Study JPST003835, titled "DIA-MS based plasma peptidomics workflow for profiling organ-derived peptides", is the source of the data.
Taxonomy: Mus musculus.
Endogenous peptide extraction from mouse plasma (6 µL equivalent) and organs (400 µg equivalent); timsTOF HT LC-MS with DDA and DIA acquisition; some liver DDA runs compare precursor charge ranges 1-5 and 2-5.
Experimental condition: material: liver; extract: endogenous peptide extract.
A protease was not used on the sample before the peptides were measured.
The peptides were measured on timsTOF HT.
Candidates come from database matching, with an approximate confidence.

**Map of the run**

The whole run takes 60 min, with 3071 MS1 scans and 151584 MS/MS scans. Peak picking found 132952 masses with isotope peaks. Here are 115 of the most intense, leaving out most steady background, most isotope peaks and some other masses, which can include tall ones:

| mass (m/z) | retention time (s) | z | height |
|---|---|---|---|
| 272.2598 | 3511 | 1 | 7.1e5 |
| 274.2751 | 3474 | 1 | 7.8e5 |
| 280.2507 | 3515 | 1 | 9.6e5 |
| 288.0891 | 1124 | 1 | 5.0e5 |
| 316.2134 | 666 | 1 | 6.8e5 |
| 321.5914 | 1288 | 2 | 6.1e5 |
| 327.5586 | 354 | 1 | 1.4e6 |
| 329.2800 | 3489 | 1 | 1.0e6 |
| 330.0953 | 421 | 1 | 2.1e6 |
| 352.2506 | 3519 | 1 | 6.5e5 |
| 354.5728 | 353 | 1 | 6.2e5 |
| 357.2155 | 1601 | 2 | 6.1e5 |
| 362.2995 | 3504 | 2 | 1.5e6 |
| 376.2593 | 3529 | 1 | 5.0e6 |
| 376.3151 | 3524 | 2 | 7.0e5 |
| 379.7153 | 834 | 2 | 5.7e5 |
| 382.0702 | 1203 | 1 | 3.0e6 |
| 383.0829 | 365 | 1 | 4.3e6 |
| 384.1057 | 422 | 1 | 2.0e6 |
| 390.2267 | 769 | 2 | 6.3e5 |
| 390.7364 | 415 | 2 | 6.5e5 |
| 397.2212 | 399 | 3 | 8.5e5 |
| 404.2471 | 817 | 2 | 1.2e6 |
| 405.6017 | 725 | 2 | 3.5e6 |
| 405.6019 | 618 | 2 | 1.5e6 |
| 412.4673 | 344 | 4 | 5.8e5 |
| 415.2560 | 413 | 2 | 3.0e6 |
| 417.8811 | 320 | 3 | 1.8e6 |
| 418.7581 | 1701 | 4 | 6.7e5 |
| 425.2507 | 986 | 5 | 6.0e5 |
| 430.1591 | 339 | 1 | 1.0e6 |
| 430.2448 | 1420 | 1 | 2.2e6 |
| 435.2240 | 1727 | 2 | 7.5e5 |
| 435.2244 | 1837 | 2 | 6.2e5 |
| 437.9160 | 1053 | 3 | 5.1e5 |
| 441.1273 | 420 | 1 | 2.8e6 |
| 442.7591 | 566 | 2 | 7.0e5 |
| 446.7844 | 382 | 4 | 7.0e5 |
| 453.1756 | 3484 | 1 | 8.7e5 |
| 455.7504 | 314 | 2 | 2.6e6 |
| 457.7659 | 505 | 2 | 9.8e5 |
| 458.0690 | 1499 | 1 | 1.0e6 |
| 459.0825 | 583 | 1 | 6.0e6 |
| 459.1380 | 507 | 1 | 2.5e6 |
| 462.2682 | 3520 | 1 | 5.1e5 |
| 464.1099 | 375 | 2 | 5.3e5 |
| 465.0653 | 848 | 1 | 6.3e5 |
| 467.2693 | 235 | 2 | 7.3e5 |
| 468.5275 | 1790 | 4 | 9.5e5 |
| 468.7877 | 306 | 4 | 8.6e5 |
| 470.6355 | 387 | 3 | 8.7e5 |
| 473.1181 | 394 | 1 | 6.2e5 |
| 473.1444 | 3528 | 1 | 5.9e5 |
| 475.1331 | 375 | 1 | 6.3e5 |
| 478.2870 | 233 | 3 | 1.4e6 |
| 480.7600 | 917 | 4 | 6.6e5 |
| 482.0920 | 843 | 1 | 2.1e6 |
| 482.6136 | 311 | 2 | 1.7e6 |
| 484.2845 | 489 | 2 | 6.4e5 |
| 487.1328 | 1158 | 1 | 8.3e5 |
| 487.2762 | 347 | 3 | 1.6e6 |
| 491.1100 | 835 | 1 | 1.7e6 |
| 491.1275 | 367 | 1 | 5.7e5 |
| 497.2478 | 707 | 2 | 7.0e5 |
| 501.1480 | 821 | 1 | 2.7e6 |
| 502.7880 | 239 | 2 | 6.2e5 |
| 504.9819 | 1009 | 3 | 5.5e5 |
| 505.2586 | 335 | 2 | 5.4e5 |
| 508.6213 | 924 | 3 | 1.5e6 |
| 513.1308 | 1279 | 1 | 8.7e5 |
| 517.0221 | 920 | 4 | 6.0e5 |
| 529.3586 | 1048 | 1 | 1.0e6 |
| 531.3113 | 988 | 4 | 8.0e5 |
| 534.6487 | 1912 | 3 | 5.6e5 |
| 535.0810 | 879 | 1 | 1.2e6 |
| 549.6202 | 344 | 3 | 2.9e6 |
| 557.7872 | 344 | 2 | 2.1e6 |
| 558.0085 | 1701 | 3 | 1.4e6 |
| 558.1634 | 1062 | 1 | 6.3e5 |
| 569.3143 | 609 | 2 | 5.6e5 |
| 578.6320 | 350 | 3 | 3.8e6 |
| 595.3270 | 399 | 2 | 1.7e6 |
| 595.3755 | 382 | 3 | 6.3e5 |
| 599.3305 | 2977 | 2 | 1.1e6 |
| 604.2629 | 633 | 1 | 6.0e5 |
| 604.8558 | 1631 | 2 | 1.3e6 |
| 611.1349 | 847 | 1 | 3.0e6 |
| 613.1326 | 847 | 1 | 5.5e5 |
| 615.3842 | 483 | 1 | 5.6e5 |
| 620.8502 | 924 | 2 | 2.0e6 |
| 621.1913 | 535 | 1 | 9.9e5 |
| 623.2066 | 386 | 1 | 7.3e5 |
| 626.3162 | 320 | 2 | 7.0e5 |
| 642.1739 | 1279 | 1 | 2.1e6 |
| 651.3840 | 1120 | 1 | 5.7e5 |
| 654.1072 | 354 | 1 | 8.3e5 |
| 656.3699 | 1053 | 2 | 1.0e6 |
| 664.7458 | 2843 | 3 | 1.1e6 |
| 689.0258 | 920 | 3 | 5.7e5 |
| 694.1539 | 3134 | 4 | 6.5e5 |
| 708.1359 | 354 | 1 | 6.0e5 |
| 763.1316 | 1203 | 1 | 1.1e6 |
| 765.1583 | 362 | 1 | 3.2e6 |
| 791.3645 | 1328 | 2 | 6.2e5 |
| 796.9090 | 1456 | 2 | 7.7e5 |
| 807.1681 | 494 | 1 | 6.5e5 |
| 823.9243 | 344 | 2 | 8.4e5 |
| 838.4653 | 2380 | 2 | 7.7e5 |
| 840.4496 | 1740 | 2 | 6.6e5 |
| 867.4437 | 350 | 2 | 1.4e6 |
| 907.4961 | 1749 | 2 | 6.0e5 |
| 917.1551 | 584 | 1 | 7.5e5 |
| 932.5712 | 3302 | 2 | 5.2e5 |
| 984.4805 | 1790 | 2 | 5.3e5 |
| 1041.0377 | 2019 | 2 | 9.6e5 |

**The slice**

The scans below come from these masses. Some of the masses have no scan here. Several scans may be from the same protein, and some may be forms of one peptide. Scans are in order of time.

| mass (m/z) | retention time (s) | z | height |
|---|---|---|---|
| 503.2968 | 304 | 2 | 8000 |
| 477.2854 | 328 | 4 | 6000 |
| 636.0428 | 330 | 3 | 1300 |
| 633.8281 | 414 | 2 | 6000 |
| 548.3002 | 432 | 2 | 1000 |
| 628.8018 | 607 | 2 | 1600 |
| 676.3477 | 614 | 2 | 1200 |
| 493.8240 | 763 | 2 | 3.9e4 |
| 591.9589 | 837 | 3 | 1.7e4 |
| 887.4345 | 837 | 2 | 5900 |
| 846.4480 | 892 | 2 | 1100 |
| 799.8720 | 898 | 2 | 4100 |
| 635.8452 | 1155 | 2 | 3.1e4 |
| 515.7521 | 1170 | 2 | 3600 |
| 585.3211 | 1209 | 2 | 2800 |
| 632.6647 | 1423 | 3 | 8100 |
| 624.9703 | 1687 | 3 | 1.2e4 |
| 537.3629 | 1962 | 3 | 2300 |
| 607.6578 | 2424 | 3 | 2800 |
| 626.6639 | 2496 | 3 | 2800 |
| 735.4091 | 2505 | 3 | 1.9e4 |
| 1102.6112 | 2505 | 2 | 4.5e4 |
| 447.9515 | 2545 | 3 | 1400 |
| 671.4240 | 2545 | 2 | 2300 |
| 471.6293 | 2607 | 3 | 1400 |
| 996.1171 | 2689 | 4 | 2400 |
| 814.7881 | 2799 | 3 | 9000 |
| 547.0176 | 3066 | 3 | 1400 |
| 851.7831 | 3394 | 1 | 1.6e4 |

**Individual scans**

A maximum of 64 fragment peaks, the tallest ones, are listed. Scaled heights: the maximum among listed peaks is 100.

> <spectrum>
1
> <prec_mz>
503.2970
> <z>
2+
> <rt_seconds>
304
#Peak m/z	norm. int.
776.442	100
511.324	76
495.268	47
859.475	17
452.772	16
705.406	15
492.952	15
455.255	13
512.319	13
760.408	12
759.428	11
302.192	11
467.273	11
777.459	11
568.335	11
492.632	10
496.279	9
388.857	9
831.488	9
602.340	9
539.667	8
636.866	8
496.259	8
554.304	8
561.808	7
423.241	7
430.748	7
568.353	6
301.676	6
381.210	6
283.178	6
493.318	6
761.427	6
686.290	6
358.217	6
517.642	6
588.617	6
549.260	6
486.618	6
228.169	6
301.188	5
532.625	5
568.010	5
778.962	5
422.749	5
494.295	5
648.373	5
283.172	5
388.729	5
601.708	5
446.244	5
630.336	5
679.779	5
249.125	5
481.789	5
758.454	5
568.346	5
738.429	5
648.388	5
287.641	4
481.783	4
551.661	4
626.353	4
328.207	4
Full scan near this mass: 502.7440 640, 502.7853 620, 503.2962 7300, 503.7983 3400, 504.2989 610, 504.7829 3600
Best hit: TKAGHPPAVK (prob. 0.99)
Protein: Death-associated protein 1 (Dap, Q91XC8)
Fragment annotation: 228.169 is y2-H2O | 283.178 is b3-H2O | 301.188 is b3 | 388.729 is y8++ | 452.772 is y9++ | 467.273 is a5 | 494.295 is prec-H2O++ | 495.268 is b5 | 511.324 is y5 | 648.388 is y6 | 705.406 is y7 | 760.408 is b8 | 776.442 is y8 | 831.488 is a9 | 859.475 is b9

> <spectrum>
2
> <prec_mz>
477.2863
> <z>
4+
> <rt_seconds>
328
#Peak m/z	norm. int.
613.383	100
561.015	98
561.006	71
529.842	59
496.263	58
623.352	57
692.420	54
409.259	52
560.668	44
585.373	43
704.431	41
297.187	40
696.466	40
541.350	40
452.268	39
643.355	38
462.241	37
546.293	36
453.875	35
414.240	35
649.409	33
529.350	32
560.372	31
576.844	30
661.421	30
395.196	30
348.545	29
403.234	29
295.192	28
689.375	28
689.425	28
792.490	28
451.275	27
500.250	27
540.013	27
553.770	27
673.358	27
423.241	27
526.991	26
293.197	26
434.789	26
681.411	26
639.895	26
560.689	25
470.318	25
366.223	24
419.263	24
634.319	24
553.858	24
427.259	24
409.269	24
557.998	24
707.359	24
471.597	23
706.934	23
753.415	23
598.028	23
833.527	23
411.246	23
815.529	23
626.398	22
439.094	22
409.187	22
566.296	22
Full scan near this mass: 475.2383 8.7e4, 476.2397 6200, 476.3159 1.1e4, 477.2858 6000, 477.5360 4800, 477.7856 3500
Best hit: PEPAKSAPAPKKGSKKALT (prob. 0.90)
Protein: Histone H2B type 1-H (H2bc9, Q64478)
Fragment annotation: 395.196 is b4 | 409.259 is y12+++ | 529.350 is y10++ | 560.372 is y5 | 560.668 is y17+++ | 561.006 is y17+++ iso1 | 613.383 is y12++ | 639.895 is y13-H2O++ | 692.420 is y14++ | 704.431 is y7

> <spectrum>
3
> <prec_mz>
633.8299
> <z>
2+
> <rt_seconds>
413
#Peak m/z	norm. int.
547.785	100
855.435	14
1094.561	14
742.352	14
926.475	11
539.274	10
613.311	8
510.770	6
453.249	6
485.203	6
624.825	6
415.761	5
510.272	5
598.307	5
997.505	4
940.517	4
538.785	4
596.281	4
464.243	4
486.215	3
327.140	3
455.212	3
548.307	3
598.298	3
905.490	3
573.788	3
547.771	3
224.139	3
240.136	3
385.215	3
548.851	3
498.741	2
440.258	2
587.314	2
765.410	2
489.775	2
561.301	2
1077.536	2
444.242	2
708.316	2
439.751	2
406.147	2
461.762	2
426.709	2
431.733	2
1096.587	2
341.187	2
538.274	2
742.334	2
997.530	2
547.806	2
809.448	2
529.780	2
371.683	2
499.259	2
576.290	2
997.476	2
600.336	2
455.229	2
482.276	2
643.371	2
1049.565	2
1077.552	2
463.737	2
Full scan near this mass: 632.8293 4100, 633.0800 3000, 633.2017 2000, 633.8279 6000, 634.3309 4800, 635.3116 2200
Best hit: ATPAALEKGTHNG (prob. 0.99)
Protein: Hepatic sodium/bile acid cotransporter (Slc10a1, O08705)
Fragment annotation: 240.136 is int(PAA) | 327.140 is y3 | 341.187 is b4 | 371.683 is y7++ | 455.229 is y9-NH3++ | 461.762 is b10-H2O++ | 463.737 is y9++ | 485.203 is y5 | 499.259 is y10++ | 538.785 is y11-H2O++ | 539.274 is y11-NH3++ | 547.785 is y11++ | 587.314 is b12-H2O++ | 596.281 is y6-NH3 | 598.307 is y12++ | 613.311 is y6 | 624.825 is prec-H2O++ | 742.352 is y7 | 765.410 is b8-NH3 | 855.435 is y8 | 926.475 is y9 | 940.517 is b10 | 997.505 is y10 | 1077.536 is y11-NH3 | 1077.552 is b11 | 1094.561 is y11

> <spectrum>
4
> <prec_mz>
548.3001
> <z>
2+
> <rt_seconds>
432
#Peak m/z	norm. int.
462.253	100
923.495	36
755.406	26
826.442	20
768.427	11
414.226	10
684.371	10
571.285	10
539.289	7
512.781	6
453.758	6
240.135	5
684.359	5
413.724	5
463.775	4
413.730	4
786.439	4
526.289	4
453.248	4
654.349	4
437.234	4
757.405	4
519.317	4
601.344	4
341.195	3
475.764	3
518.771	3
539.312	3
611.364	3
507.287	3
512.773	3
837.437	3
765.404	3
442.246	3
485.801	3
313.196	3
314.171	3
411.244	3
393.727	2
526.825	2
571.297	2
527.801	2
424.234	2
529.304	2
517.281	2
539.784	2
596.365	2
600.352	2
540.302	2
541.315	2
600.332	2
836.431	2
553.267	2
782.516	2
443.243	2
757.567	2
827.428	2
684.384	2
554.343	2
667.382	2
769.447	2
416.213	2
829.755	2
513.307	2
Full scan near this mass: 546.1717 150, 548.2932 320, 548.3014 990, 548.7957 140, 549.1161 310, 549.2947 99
Relative to scan 3, the neutral mass is about 171.06 Da lighter. Moved by the same mass: that scan's y6 to 442.246 (y4 here), y7 to 571.285 (y5 here), y8 to 684.371 (y6 here), y9 to 755.406 (y7 here), y10 to 826.442 (y8 here).
Best hit: ATPAALEKGTH (prob. 0.90)
Protein: Hepatic sodium/bile acid cotransporter (Slc10a1, O08705)
Fragment annotation: 240.135 is int(PAA) | 314.171 is int(ALE) | 413.724 is y8++ | 416.213 is int(EKGT) | 424.234 is y4-H2O | 442.246 is y4 | 453.248 is y9-H2O++ | 462.253 is y9++ | 507.287 is b6-H2O | 512.773 is y10++ | 539.289 is prec-H2O++ | 539.784 is prec-NH3++ | 553.267 is y5-H2O | 571.285 is y5 | 654.349 is b7 | 684.371 is y6 | 755.406 is y7 | 765.404 is b8-NH3 | 826.442 is y8 | 923.495 is y9

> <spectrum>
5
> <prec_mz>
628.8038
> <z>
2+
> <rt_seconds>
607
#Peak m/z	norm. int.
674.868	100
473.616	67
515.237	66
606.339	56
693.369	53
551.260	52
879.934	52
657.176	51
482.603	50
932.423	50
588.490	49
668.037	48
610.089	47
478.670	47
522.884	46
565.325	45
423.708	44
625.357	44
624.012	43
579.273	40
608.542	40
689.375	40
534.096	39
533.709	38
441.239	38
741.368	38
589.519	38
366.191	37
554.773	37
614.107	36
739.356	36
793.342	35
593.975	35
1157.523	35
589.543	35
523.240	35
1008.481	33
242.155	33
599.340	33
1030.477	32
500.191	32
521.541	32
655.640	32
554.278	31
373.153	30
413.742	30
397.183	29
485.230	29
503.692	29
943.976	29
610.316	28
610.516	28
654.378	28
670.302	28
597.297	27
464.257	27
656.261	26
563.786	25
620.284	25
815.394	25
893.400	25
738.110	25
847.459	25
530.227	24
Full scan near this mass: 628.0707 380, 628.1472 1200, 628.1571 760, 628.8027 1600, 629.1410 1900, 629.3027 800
Best hit: VGAPTHDDVSKM (prob. 0.65) / something unlisted (prob. 0.35)
Protein: Phosphatidylinositol-glycan-specific phospholipase D (Gpld1, O70362), if the peptide is right
Fragment annotation: 397.183 is b8++ | 464.257 is y4 | 515.237 is y9++ | 554.278 is b11++ | 579.273 is y5 | 620.284 is prec-NH3++ | 793.342 is b8 | 932.423 is y8 | 1157.523 is y11

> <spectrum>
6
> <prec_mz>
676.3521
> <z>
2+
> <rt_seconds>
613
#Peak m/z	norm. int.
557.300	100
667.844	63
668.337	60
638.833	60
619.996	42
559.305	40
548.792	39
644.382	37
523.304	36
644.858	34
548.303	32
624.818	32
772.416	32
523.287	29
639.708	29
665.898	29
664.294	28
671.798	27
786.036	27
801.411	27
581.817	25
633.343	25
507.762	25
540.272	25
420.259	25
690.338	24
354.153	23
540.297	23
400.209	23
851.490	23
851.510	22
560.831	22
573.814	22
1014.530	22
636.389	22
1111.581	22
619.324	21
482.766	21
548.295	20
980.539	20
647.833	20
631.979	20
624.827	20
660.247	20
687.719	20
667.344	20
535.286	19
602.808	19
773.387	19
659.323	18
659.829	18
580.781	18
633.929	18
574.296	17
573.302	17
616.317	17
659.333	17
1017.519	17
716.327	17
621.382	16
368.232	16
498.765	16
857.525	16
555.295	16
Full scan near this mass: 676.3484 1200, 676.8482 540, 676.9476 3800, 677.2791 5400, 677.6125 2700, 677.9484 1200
Best hit: NQEEKSLGKVYG (prob. 0.99)
Protein: Phosphatidylinositol-glycan-specific phospholipase D (Gpld1, O70362)
Fragment annotation: 498.765 is b9-H2O++ | 507.762 is b9++ | 523.287 is y5 | 548.295 is b10-H2O++ | 548.792 is b10-NH3++ | 555.295 is y10++ | 557.300 is b10++ | 619.324 is y11++ | 638.833 is b11++ | 667.344 is prec-H2O++ | 667.844 is prec-NH3++ | 716.327 is b6 | 851.490 is y8 | 980.539 is y9 | 1014.530 is b9

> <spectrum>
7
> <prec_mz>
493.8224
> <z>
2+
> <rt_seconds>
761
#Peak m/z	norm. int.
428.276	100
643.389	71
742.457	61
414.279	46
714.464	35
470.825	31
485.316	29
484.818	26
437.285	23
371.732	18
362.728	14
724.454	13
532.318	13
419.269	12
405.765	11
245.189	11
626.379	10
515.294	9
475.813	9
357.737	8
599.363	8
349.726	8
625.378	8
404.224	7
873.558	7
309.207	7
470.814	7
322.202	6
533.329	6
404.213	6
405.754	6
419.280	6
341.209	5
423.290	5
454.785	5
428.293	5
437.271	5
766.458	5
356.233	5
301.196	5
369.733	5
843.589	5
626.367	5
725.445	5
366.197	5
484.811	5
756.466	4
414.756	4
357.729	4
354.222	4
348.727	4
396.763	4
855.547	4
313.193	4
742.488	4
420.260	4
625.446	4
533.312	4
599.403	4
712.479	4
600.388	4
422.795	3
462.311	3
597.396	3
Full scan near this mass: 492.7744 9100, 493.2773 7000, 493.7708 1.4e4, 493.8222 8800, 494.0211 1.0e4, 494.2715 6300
Best hit: [Acetyl]-TSRKKVLL (prob. 0.99)
Protein: Ras-related protein Rab-7a (Rab7a, P51150)
Fragment annotation: 245.189 is y2 | 313.193 is b5-H2O++ | 322.202 is b5++ | 362.728 is b6-H2O++ | 371.732 is b6++ | 419.269 is b7-H2O++ | 428.276 is b7++ | 484.818 is prec-H2O++ | 485.316 is prec-NH3++ | 515.294 is b4 | 625.378 is b5-H2O | 626.367 is b5-NH3 | 643.389 is b5 | 714.464 is a6 | 724.454 is b6-H2O | 725.445 is b6-NH3 | 742.457 is b6 | 843.589 is y7 | 855.547 is b7

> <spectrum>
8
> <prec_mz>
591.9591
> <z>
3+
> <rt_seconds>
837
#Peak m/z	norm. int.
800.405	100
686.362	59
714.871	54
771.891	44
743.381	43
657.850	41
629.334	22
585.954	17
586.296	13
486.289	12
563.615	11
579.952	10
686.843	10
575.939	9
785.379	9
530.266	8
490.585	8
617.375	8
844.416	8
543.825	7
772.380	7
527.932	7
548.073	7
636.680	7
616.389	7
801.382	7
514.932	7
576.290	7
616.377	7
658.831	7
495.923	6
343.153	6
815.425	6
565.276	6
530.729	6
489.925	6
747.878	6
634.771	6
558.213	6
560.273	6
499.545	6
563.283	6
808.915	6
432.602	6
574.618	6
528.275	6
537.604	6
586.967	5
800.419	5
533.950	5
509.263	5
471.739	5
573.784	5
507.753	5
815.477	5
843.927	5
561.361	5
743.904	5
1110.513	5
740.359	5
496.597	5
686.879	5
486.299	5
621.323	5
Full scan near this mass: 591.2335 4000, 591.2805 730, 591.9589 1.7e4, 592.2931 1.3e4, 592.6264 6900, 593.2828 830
Best hit: SSGGGGGGGGGDRGAAGASRLL (prob. 0.99)
Protein: Glycine dehydrogenase (decarboxylating), mitochondrial (Gldc, Q91W43)
Fragment annotation: 486.289 is y10++ | 514.932 is y19+++ | 585.954 is prec-H2O+++ | 616.377 is y6 | 629.334 is y14++ | 634.771 is b18-H2O++ | 657.850 is y15++ | 686.362 is y16++ | 714.871 is y17++ | 743.381 is y18++ | 771.891 is y19++ | 800.405 is y20++ | 815.477 is y9 | 843.927 is y21++

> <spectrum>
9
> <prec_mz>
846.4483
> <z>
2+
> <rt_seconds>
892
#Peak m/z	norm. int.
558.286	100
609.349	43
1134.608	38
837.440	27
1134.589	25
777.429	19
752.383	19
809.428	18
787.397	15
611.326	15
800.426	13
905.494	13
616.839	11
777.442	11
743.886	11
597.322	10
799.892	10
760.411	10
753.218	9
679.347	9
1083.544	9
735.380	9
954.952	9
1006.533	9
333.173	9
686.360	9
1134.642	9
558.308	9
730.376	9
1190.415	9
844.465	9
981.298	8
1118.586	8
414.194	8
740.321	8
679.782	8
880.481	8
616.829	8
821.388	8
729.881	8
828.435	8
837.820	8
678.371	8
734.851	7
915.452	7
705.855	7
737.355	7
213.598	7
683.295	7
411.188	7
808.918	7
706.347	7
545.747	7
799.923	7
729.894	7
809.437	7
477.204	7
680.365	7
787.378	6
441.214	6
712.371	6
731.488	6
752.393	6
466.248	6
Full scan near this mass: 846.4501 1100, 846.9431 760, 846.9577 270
Best hit: RVAGPQPAQTGAPQGSLG (prob. 0.90)
Protein: Ferritin light chain 1 (Ftl1, P29391)
Fragment annotation: 333.173 is y4 | 558.286 is y6 | 609.349 is b6 | 611.326 is y7-H2O | 680.365 is b14++ | 686.360 is y8 | 743.886 is b16-NH3++ | 752.383 is b16++ | 760.411 is b8-NH3 | 777.442 is b8 | 787.397 is y9 | 799.923 is b17-H2O++ | 800.426 is b17-NH3++ | 808.918 is b17++ | 837.440 is prec-H2O++ | 905.494 is b9 | 915.452 is y10 | 1006.533 is b10 | 1083.544 is y12 | 1134.608 is b12

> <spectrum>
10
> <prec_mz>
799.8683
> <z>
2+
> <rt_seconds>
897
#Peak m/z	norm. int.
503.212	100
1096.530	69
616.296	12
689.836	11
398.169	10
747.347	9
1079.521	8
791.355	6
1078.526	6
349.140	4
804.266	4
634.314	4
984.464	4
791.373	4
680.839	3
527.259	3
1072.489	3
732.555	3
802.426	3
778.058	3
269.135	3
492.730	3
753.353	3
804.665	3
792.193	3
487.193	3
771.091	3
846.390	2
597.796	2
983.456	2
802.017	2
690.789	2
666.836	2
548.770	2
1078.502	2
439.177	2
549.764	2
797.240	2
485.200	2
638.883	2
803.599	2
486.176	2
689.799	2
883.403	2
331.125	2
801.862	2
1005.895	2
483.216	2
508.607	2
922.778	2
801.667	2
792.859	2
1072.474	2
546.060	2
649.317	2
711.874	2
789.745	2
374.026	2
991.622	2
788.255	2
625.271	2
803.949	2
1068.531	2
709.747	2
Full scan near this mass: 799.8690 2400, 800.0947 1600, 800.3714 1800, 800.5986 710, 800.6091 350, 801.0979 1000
Best hit: ERGPSPEETLPGQDS (prob. 0.99)
Protein: Mitochondrial disaggregase (Clpb, Q60649)
Fragment annotation: 331.125 is y3-H2O | 349.140 is y3 | 398.169 is int(PGQD) | 483.216 is b9-H2O++ | 485.200 is y5-H2O | 486.176 is y5-NH3 | 503.212 is y5 | 527.259 is b5 | 548.770 is b10++ | 616.296 is y6 | 680.839 is b13-H2O++ | 689.836 is b13++ | 747.347 is b14++ | 753.353 is b7 | 791.355 is prec-NH3++ | 846.390 is y8 | 983.456 is b9 | 1068.531 is a10 | 1072.474 is y10 | 1078.526 is b10-H2O | 1079.521 is b10-NH3 | 1096.530 is b10

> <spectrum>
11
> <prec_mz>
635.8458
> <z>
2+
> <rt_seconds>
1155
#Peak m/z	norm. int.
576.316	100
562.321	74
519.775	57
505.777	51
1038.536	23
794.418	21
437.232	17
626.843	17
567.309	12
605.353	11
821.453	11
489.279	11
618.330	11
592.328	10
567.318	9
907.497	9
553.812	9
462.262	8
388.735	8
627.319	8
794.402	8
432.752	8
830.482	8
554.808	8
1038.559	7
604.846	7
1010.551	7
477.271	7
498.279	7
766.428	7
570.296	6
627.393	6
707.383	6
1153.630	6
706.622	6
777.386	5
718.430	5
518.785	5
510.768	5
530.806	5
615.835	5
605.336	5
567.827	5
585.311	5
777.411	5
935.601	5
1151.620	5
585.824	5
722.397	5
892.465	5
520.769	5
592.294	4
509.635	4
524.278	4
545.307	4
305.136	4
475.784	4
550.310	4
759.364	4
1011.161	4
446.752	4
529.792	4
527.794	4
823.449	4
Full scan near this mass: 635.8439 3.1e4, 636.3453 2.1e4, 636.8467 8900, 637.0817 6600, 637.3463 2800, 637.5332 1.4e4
Best hit: SSFKRTSPFLT (prob. 0.99)
Protein: Glycine dehydrogenase (decarboxylating), mitochondrial (Gldc, Q91W43)
Fragment annotation: 437.232 is b8-H2O++ | 477.271 is y4 | 510.768 is b9-H2O++ | 519.775 is b9++ | 567.309 is b10-H2O++ | 576.316 is b10++ | 592.328 is y10++ | 626.843 is prec-H2O++ | 707.383 is b6 | 777.386 is b7-NH3 | 794.418 is b7 | 821.453 is y7 | 1038.536 is b9 | 1151.620 is b10

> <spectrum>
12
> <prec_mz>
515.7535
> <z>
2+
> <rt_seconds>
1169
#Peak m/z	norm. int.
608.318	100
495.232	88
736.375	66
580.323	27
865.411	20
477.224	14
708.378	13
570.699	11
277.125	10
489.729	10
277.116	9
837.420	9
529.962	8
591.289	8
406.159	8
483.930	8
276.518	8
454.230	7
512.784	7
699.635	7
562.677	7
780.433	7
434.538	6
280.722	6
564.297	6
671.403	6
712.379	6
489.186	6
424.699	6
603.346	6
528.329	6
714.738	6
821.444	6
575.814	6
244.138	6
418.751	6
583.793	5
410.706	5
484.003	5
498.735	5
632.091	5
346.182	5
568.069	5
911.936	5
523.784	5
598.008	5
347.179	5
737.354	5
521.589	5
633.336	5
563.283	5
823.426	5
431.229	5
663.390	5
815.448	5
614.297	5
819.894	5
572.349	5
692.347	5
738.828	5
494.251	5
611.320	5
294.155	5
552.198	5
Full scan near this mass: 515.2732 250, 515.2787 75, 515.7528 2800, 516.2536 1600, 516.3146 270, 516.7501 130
Best hit: HGVSNLQEF (prob. 0.99)
Protein: Adiponectin receptor protein 2 (Adipor2, Q8BQS5)
Fragment annotation: 277.116 is y2-H2O | 294.155 is b3 | 406.159 is y3-NH3 | 424.699 is b8-NH3++ | 477.224 is b5-H2O | 495.232 is b5 | 580.323 is a6 | 591.289 is b6-NH3 | 608.318 is b6 | 708.378 is a7 | 736.375 is b7 | 737.354 is y6 | 837.420 is a8 | 865.411 is b8

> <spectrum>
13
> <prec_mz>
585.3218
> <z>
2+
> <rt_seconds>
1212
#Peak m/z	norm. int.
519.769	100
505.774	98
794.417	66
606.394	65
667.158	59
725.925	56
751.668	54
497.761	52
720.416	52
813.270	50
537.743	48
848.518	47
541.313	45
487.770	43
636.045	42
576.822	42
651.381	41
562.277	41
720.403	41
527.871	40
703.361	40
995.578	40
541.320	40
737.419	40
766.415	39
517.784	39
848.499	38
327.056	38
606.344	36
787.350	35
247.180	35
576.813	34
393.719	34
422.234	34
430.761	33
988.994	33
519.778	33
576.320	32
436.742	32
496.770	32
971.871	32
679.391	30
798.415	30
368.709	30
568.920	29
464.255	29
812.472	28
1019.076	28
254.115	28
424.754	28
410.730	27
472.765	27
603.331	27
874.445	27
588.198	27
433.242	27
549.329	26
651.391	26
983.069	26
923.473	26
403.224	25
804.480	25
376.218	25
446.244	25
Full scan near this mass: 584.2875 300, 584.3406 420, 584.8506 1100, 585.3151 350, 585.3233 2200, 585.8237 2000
Against scan 11, the neutral mass is about 101.05 Da lighter. The peaks in common include that scan's b7 and b9++. Shifted by that mass: that scan's b6 to 606.344 (b5 here), y4 to 376.218 (y3 here), y7 to 720.403 (y6 here).
Best hit: SSFKRTSPFL (prob. 0.99)
Protein: Glycine dehydrogenase (decarboxylating), mitochondrial (Gldc, Q91W43)
Fragment annotation: 376.218 is y3 | 424.754 is y7++ | 446.244 is b8++ | 519.769 is b9++ | 576.320 is prec-H2O++ | 576.813 is prec-NH3++ | 576.822 is prec-H2O++ iso1 | 606.344 is b5 | 720.403 is y6 | 794.417 is b7 | 848.499 is y7 | 874.445 is b8-NH3 | 995.578 is y8

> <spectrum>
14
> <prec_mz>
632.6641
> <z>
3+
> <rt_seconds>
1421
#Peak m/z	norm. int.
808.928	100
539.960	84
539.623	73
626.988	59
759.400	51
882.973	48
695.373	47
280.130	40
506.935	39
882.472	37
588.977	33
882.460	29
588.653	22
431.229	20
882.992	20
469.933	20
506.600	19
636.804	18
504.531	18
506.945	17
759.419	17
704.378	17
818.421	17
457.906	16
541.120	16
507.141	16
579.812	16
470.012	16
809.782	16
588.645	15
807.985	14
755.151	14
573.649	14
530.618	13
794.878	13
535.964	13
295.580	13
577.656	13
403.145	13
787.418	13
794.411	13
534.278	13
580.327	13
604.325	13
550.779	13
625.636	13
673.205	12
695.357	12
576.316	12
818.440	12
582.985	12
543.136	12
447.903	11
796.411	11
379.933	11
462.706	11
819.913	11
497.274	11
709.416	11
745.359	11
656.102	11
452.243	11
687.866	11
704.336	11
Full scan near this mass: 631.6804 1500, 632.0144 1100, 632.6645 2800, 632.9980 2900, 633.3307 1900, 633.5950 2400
Best hit: SSFKRTSPFLTHQVFN (prob. 0.90)
Protein: Glycine dehydrogenase (decarboxylating), mitochondrial (Gldc, Q91W43)
Fragment annotation: 280.130 is y2 | 576.316 is b10++ | 626.988 is prec-NH3+++ | 695.373 is b12++ | 745.359 is y6 | 759.400 is b13++ | 794.411 is b7 | 808.928 is b14++ | 882.460 is b15++

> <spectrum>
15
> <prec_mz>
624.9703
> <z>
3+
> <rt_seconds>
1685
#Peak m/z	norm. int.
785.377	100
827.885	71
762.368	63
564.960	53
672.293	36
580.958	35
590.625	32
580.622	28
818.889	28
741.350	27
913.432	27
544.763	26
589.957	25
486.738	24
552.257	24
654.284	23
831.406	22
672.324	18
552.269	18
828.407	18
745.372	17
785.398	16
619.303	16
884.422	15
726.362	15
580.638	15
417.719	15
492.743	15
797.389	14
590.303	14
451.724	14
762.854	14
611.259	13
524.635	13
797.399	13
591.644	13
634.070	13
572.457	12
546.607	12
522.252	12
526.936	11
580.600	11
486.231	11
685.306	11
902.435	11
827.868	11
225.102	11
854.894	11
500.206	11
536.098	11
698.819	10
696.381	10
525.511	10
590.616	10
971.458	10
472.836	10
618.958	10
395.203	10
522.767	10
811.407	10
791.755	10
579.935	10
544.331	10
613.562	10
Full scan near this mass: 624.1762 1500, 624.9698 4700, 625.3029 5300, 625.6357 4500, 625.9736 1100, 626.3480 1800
Best hit: [Acetyl]-ADRDATLWASHEKMLS (prob. 0.99)
Protein: Serine hydroxymethyltransferase, cytosolic (Shmt1, P50431)
Fragment annotation: 395.203 is int(HEK) | 451.724 is y8++ | 486.231 is b8++ | 500.206 is b4 | 544.763 is y9++ | 618.958 is prec-H2O+++ | 654.284 is b6-H2O | 672.293 is b6 | 726.362 is y6-H2O | 762.368 is b13++ | 785.377 is b7 | 827.885 is b14++ | 831.406 is y7 | 884.422 is b15++ | 902.435 is y8 | 971.458 is b8

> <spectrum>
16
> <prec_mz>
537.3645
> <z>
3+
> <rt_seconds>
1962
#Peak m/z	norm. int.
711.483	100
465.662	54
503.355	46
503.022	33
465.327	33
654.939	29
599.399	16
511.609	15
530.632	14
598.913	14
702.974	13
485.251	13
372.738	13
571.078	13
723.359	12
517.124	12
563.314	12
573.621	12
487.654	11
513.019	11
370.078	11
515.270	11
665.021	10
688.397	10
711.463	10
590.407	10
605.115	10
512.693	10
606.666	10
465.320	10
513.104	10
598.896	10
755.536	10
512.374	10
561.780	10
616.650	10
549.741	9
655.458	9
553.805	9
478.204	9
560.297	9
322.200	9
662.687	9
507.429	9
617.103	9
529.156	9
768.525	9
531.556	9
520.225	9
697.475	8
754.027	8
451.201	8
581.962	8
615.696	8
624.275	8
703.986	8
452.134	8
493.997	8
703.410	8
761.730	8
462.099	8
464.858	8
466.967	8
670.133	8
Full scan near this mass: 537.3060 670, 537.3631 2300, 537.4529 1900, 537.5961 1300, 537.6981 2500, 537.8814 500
Best hit: [Acetyl]-TSRKKVLLKVIILG (prob. 0.90)
Protein: Ras-related protein Rab-7a (Rab7a, P51150)
Fragment annotation: 322.200 is b5++ | 654.939 is b11++ | 702.974 is b12-NH3++ | 711.483 is b12++ | 755.536 is y7

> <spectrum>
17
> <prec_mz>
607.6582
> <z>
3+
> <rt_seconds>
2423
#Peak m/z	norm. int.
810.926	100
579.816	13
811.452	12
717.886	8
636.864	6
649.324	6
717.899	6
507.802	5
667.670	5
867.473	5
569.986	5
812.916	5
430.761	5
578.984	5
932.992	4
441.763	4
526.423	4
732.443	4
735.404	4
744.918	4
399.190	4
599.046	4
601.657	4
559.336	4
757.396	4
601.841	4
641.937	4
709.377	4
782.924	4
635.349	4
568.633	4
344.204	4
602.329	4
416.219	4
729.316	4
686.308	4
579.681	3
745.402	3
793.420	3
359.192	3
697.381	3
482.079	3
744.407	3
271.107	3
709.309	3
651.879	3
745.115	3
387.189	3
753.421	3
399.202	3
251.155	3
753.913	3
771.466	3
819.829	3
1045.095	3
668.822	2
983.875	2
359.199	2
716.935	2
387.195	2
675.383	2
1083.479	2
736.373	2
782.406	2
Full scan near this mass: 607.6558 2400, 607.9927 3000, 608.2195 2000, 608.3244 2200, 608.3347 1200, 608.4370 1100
Best hit: SLGEYLFERLTLKHD (prob. 0.99)
Protein: Ferritin light chain 1 (Ftl1, P29391)
Fragment annotation: 271.107 is y2 | 359.192 is a4 | 387.189 is b4 | 399.202 is y3 | 441.763 is y7++ | 579.816 is y9++ | 601.657 is prec-H2O+++ | 709.377 is y6-NH3 | 717.886 is y11++ | 782.406 is y12++ | 810.926 is y13++ | 867.473 is y14++

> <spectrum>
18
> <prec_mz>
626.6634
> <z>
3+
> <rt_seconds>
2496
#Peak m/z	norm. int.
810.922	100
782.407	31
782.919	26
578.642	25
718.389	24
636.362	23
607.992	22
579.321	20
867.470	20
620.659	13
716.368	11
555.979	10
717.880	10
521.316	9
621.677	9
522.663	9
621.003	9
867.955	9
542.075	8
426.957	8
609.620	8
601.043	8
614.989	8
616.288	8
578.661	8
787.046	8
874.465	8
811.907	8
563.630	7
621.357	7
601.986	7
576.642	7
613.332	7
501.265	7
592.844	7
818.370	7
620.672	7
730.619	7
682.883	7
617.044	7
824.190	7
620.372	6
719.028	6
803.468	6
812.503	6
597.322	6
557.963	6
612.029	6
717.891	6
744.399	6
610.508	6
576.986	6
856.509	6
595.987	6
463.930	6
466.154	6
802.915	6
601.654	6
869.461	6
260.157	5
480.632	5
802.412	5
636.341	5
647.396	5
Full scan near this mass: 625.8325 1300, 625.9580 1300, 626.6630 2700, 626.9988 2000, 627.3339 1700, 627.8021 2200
Compared with scan 17, this peptide measures about 57.02 Da heavier. Shared peaks include scan 17's y11++, y12++, y13++ and y14++.
Best hit: GSLGEYLFERLTLKHD (prob. 0.90)
Protein: Ferritin light chain 1 (Ftl1, P29391)
Fragment annotation: 613.332 is y5 | 620.659 is prec-H2O+++ | 636.362 is y10++ | 717.891 is y11++ | 782.407 is y12++ | 802.412 is y13-NH3++ | 802.915 is y13-NH3++ iso1 | 810.922 is y13++ | 867.470 is y14++

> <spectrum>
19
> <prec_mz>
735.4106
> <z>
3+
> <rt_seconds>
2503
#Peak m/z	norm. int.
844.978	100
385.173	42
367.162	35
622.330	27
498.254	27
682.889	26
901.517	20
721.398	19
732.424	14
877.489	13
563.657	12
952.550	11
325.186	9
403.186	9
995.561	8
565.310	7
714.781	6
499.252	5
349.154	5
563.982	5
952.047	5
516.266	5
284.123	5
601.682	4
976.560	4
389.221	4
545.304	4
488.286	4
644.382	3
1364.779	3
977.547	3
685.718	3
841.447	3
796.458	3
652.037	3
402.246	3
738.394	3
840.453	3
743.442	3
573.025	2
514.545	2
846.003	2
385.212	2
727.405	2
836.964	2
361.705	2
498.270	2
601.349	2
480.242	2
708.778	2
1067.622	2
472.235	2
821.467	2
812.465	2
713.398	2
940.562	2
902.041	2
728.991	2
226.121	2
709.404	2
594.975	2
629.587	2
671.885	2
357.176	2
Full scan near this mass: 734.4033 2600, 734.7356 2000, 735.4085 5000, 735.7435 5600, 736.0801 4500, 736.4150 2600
Best hit: [Acetyl]-ATSTLPQVPYKVGVVGYGRLG (prob. 0.99)
Protein: Aspartate dehydrogenase domain-containing protein (Aspdh, Q9DCQ2)
Fragment annotation: 284.123 is b3-H2O | 325.186 is int(PQV) | 385.173 is b4-H2O | 389.221 is int(PYK) | 402.246 is y4 | 403.186 is b4 | 488.286 is int(VPYK) | 498.254 is b5-H2O | 516.266 is b5 | 565.310 is y5 | 622.330 is y6 | 644.382 is int(PYKVGV) | 682.889 is y13++ | 713.398 is int(PQVPYK) | 721.398 is y7 | 732.424 is y14++ | 796.458 is y15++ | 840.453 is b8 | 844.978 is y16++ | 877.489 is y9 | 901.517 is y17++ | 952.047 is y18++ | 952.550 is y18++ iso1 | 976.560 is y10 | 995.561 is y19++ | 1364.779 is y13

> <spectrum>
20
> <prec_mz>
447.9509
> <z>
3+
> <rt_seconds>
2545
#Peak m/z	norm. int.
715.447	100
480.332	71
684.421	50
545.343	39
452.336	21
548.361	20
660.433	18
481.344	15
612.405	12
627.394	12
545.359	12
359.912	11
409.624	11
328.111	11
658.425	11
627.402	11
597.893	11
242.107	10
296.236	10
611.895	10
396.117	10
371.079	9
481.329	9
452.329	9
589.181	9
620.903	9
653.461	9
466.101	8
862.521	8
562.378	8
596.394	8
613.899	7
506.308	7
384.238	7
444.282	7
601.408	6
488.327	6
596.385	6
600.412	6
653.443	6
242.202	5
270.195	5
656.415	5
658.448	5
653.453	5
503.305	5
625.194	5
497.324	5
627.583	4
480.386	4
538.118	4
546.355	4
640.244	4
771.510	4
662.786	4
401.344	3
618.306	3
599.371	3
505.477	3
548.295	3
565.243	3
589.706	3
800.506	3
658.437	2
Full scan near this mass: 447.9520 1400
Best hit: RLPLFGLGRLVT (prob. 0.98)
Protein: Small ribosomal subunit protein mS34 (Mrps34, Q9JIK9)
Fragment annotation: 242.202 is a2 | 270.195 is b2 | 384.238 is int(GLGR) | 452.336 is a4 | 480.332 is b4 | 488.327 is y4 | 545.343 is y5 | 611.895 is b11++ | 627.394 is b5 | 658.425 is y6 | 684.421 is b6 | 715.447 is y7 | 862.521 is y8

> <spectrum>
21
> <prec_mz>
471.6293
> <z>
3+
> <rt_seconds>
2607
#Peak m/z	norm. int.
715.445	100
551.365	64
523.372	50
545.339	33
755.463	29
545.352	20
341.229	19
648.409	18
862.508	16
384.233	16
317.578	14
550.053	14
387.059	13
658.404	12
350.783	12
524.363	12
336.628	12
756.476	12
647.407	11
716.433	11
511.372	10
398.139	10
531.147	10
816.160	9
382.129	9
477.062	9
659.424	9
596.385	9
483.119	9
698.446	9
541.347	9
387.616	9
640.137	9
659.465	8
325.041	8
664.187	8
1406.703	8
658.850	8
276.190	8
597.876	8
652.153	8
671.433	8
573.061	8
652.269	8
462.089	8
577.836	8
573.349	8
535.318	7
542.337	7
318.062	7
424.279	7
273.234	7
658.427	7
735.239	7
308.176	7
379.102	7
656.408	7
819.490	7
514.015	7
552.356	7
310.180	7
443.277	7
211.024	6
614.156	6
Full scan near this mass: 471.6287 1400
Against scan 20, this peptide measures about 71.04 Da heavier. The peaks in common include that scan's y5, y6, y7 and y8. Shifted by that mass, divided by the ion's charge: scan 20's b2 to 341.229 (b3 here), b4 to 551.365 (b5 here), b5 to 698.446 (b6 here), b6 to 755.463 (b7 here), b11++ to 647.407 (b12++ here).
Best hit: ARLPLFGLGRLVT (prob. 0.99)
Protein: Small ribosomal subunit protein mS34 (Mrps34, Q9JIK9)
Fragment annotation: 276.190 is b5++ | 341.229 is b3 | 384.233 is int(GLGR) | 523.372 is a5 | 545.339 is y5 | 551.365 is b5 | 597.876 is b11++ | 647.407 is b12++ | 658.427 is y6 | 671.433 is y12++ | 698.446 is b6 | 715.445 is y7 | 755.463 is b7 | 862.508 is y8

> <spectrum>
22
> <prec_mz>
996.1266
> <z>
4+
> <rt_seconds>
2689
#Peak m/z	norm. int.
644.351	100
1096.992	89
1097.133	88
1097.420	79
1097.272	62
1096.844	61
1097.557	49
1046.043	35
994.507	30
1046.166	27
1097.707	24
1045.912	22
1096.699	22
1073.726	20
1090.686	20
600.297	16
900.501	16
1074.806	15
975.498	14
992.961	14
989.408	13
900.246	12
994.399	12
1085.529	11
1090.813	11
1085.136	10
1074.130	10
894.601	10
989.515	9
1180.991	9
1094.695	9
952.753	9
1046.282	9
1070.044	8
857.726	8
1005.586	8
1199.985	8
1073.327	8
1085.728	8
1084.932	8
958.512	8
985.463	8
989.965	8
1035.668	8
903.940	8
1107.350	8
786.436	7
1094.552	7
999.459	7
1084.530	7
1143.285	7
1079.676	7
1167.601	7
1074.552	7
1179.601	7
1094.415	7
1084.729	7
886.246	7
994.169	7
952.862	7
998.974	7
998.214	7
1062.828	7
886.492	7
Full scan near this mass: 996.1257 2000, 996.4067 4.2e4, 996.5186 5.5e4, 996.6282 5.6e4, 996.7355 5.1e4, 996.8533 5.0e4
Best hit: none found

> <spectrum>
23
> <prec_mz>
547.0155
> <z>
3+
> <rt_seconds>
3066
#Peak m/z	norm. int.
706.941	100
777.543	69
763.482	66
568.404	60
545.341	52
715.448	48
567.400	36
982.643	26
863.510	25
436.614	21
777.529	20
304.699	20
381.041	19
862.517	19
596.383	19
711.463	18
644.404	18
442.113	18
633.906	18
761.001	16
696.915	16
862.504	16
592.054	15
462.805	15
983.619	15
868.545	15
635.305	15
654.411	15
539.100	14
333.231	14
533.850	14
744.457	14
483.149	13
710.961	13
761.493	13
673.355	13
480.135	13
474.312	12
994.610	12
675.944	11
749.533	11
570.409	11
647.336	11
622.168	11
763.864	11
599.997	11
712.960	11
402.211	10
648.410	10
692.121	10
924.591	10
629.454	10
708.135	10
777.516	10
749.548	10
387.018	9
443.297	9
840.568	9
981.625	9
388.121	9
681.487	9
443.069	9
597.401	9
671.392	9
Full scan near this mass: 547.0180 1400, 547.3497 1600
Compared with scan 21, the neutral mass is about 226.16 Da heavier. Recurring here: scan 21's y5, y7 and y8. Shifted by that mass, divided by the ion's charge: scan 21's b3 to 567.400 (b5 here), b5 to 777.529 (b7 here), b7 to 981.625 (b9 here), b11++ to 710.961 (b13++ here).
Best hit: LLARLPLFGLGRLVT (prob. 0.90)
Protein: Small ribosomal subunit protein mS34 (Mrps34, Q9JIK9)
Fragment annotation: 462.805 is b8++ | 545.341 is y5 | 567.400 is b5 | 706.941 is y13++ | 710.961 is b13++ | 711.463 is b13++ iso1 | 715.448 is y7 | 763.482 is y14++ | 777.529 is b7 | 862.517 is y8 | 981.625 is b9

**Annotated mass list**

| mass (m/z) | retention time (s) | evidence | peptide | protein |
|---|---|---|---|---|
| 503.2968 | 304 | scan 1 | TKAGHPPAVK | Dap |
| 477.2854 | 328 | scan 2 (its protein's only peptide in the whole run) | PEPAKSAPAPKKGSKKALT | H2bc9 (rests on one peptide) |
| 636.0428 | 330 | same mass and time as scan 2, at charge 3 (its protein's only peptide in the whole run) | PEPAKSAPAPKKGSKKALT | H2bc9 (rests on one peptide) |
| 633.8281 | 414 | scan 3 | ATPAALEKGTHNG | Slc10a1 |
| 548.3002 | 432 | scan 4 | ATPAALEKGTH | Slc10a1 |
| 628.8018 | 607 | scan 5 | VGAPTHDDVSKM (uncertain) | Gpld1, if the peptide is right |
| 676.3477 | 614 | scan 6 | NQEEKSLGKVYG | Gpld1 |
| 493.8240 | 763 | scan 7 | [Acetyl]-TSRKKVLL | Rab7a |
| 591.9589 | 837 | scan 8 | SSGGGGGGGGGDRGAAGASRLL | Gldc |
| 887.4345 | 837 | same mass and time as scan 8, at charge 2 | SSGGGGGGGGGDRGAAGASRLL | Gldc |
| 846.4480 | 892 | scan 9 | RVAGPQPAQTGAPQGSLG | Ftl1 |
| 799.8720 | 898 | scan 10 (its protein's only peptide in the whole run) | ERGPSPEETLPGQDS | Clpb (rests on one peptide) |
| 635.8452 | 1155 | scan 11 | SSFKRTSPFLT | Gldc |
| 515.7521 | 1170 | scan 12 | HGVSNLQEF | Adipor2 |
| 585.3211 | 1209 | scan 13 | SSFKRTSPFL | Gldc |
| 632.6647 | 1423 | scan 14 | SSFKRTSPFLTHQVFN | Gldc |
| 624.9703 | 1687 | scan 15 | [Acetyl]-ADRDATLWASHEKMLS | Shmt1 |
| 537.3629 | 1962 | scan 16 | [Acetyl]-TSRKKVLLKVIILG | Rab7a |
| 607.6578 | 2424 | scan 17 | SLGEYLFERLTLKHD | Ftl1 |
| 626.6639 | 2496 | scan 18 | GSLGEYLFERLTLKHD | Ftl1 |
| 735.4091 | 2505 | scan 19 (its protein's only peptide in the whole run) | [Acetyl]-ATSTLPQVPYKVGVVGYGRLG | Aspdh (rests on one peptide) |
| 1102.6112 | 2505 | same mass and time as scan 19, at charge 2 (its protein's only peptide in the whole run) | [Acetyl]-ATSTLPQVPYKVGVVGYGRLG | Aspdh (rests on one peptide) |
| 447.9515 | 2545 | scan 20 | RLPLFGLGRLVT | Mrps34 |
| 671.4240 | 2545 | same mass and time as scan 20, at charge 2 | RLPLFGLGRLVT | Mrps34 |
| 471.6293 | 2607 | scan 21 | ARLPLFGLGRLVT | Mrps34 |
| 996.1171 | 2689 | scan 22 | unassigned | - |
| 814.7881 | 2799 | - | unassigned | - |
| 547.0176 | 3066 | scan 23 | LLARLPLFGLGRLVT | Mrps34 |
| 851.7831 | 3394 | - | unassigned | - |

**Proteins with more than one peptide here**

- Scans 3 and 4: 2 peptides of Hepatic sodium/bile acid cotransporter (Slc10a1, O08705). These scans cover residues 329-341 of its 362 residues.
- Scans 7 and 16: 2 peptides of Ras-related protein Rab-7a (Rab7a, P51150). These scans cover residues 2-15 of its 207 residues.
- Scans 8, 11, 13 and 14: 4 peptides of Glycine dehydrogenase (decarboxylating), mitochondrial (Gldc, Q91W43). These scans cover residues 37-58 and 516-531 of its 1025 residues.
- Scans 9, 17 and 18: 3 peptides of Ferritin light chain 1 (Ftl1, P29391). These scans cover residues 154-183 of its 183 residues.
- Scans 20, 21 and 23: 3 peptides of Small ribosomal subunit protein mS34 (Mrps34, Q9JIK9). These scans cover residues 67-81 of its 218 residues.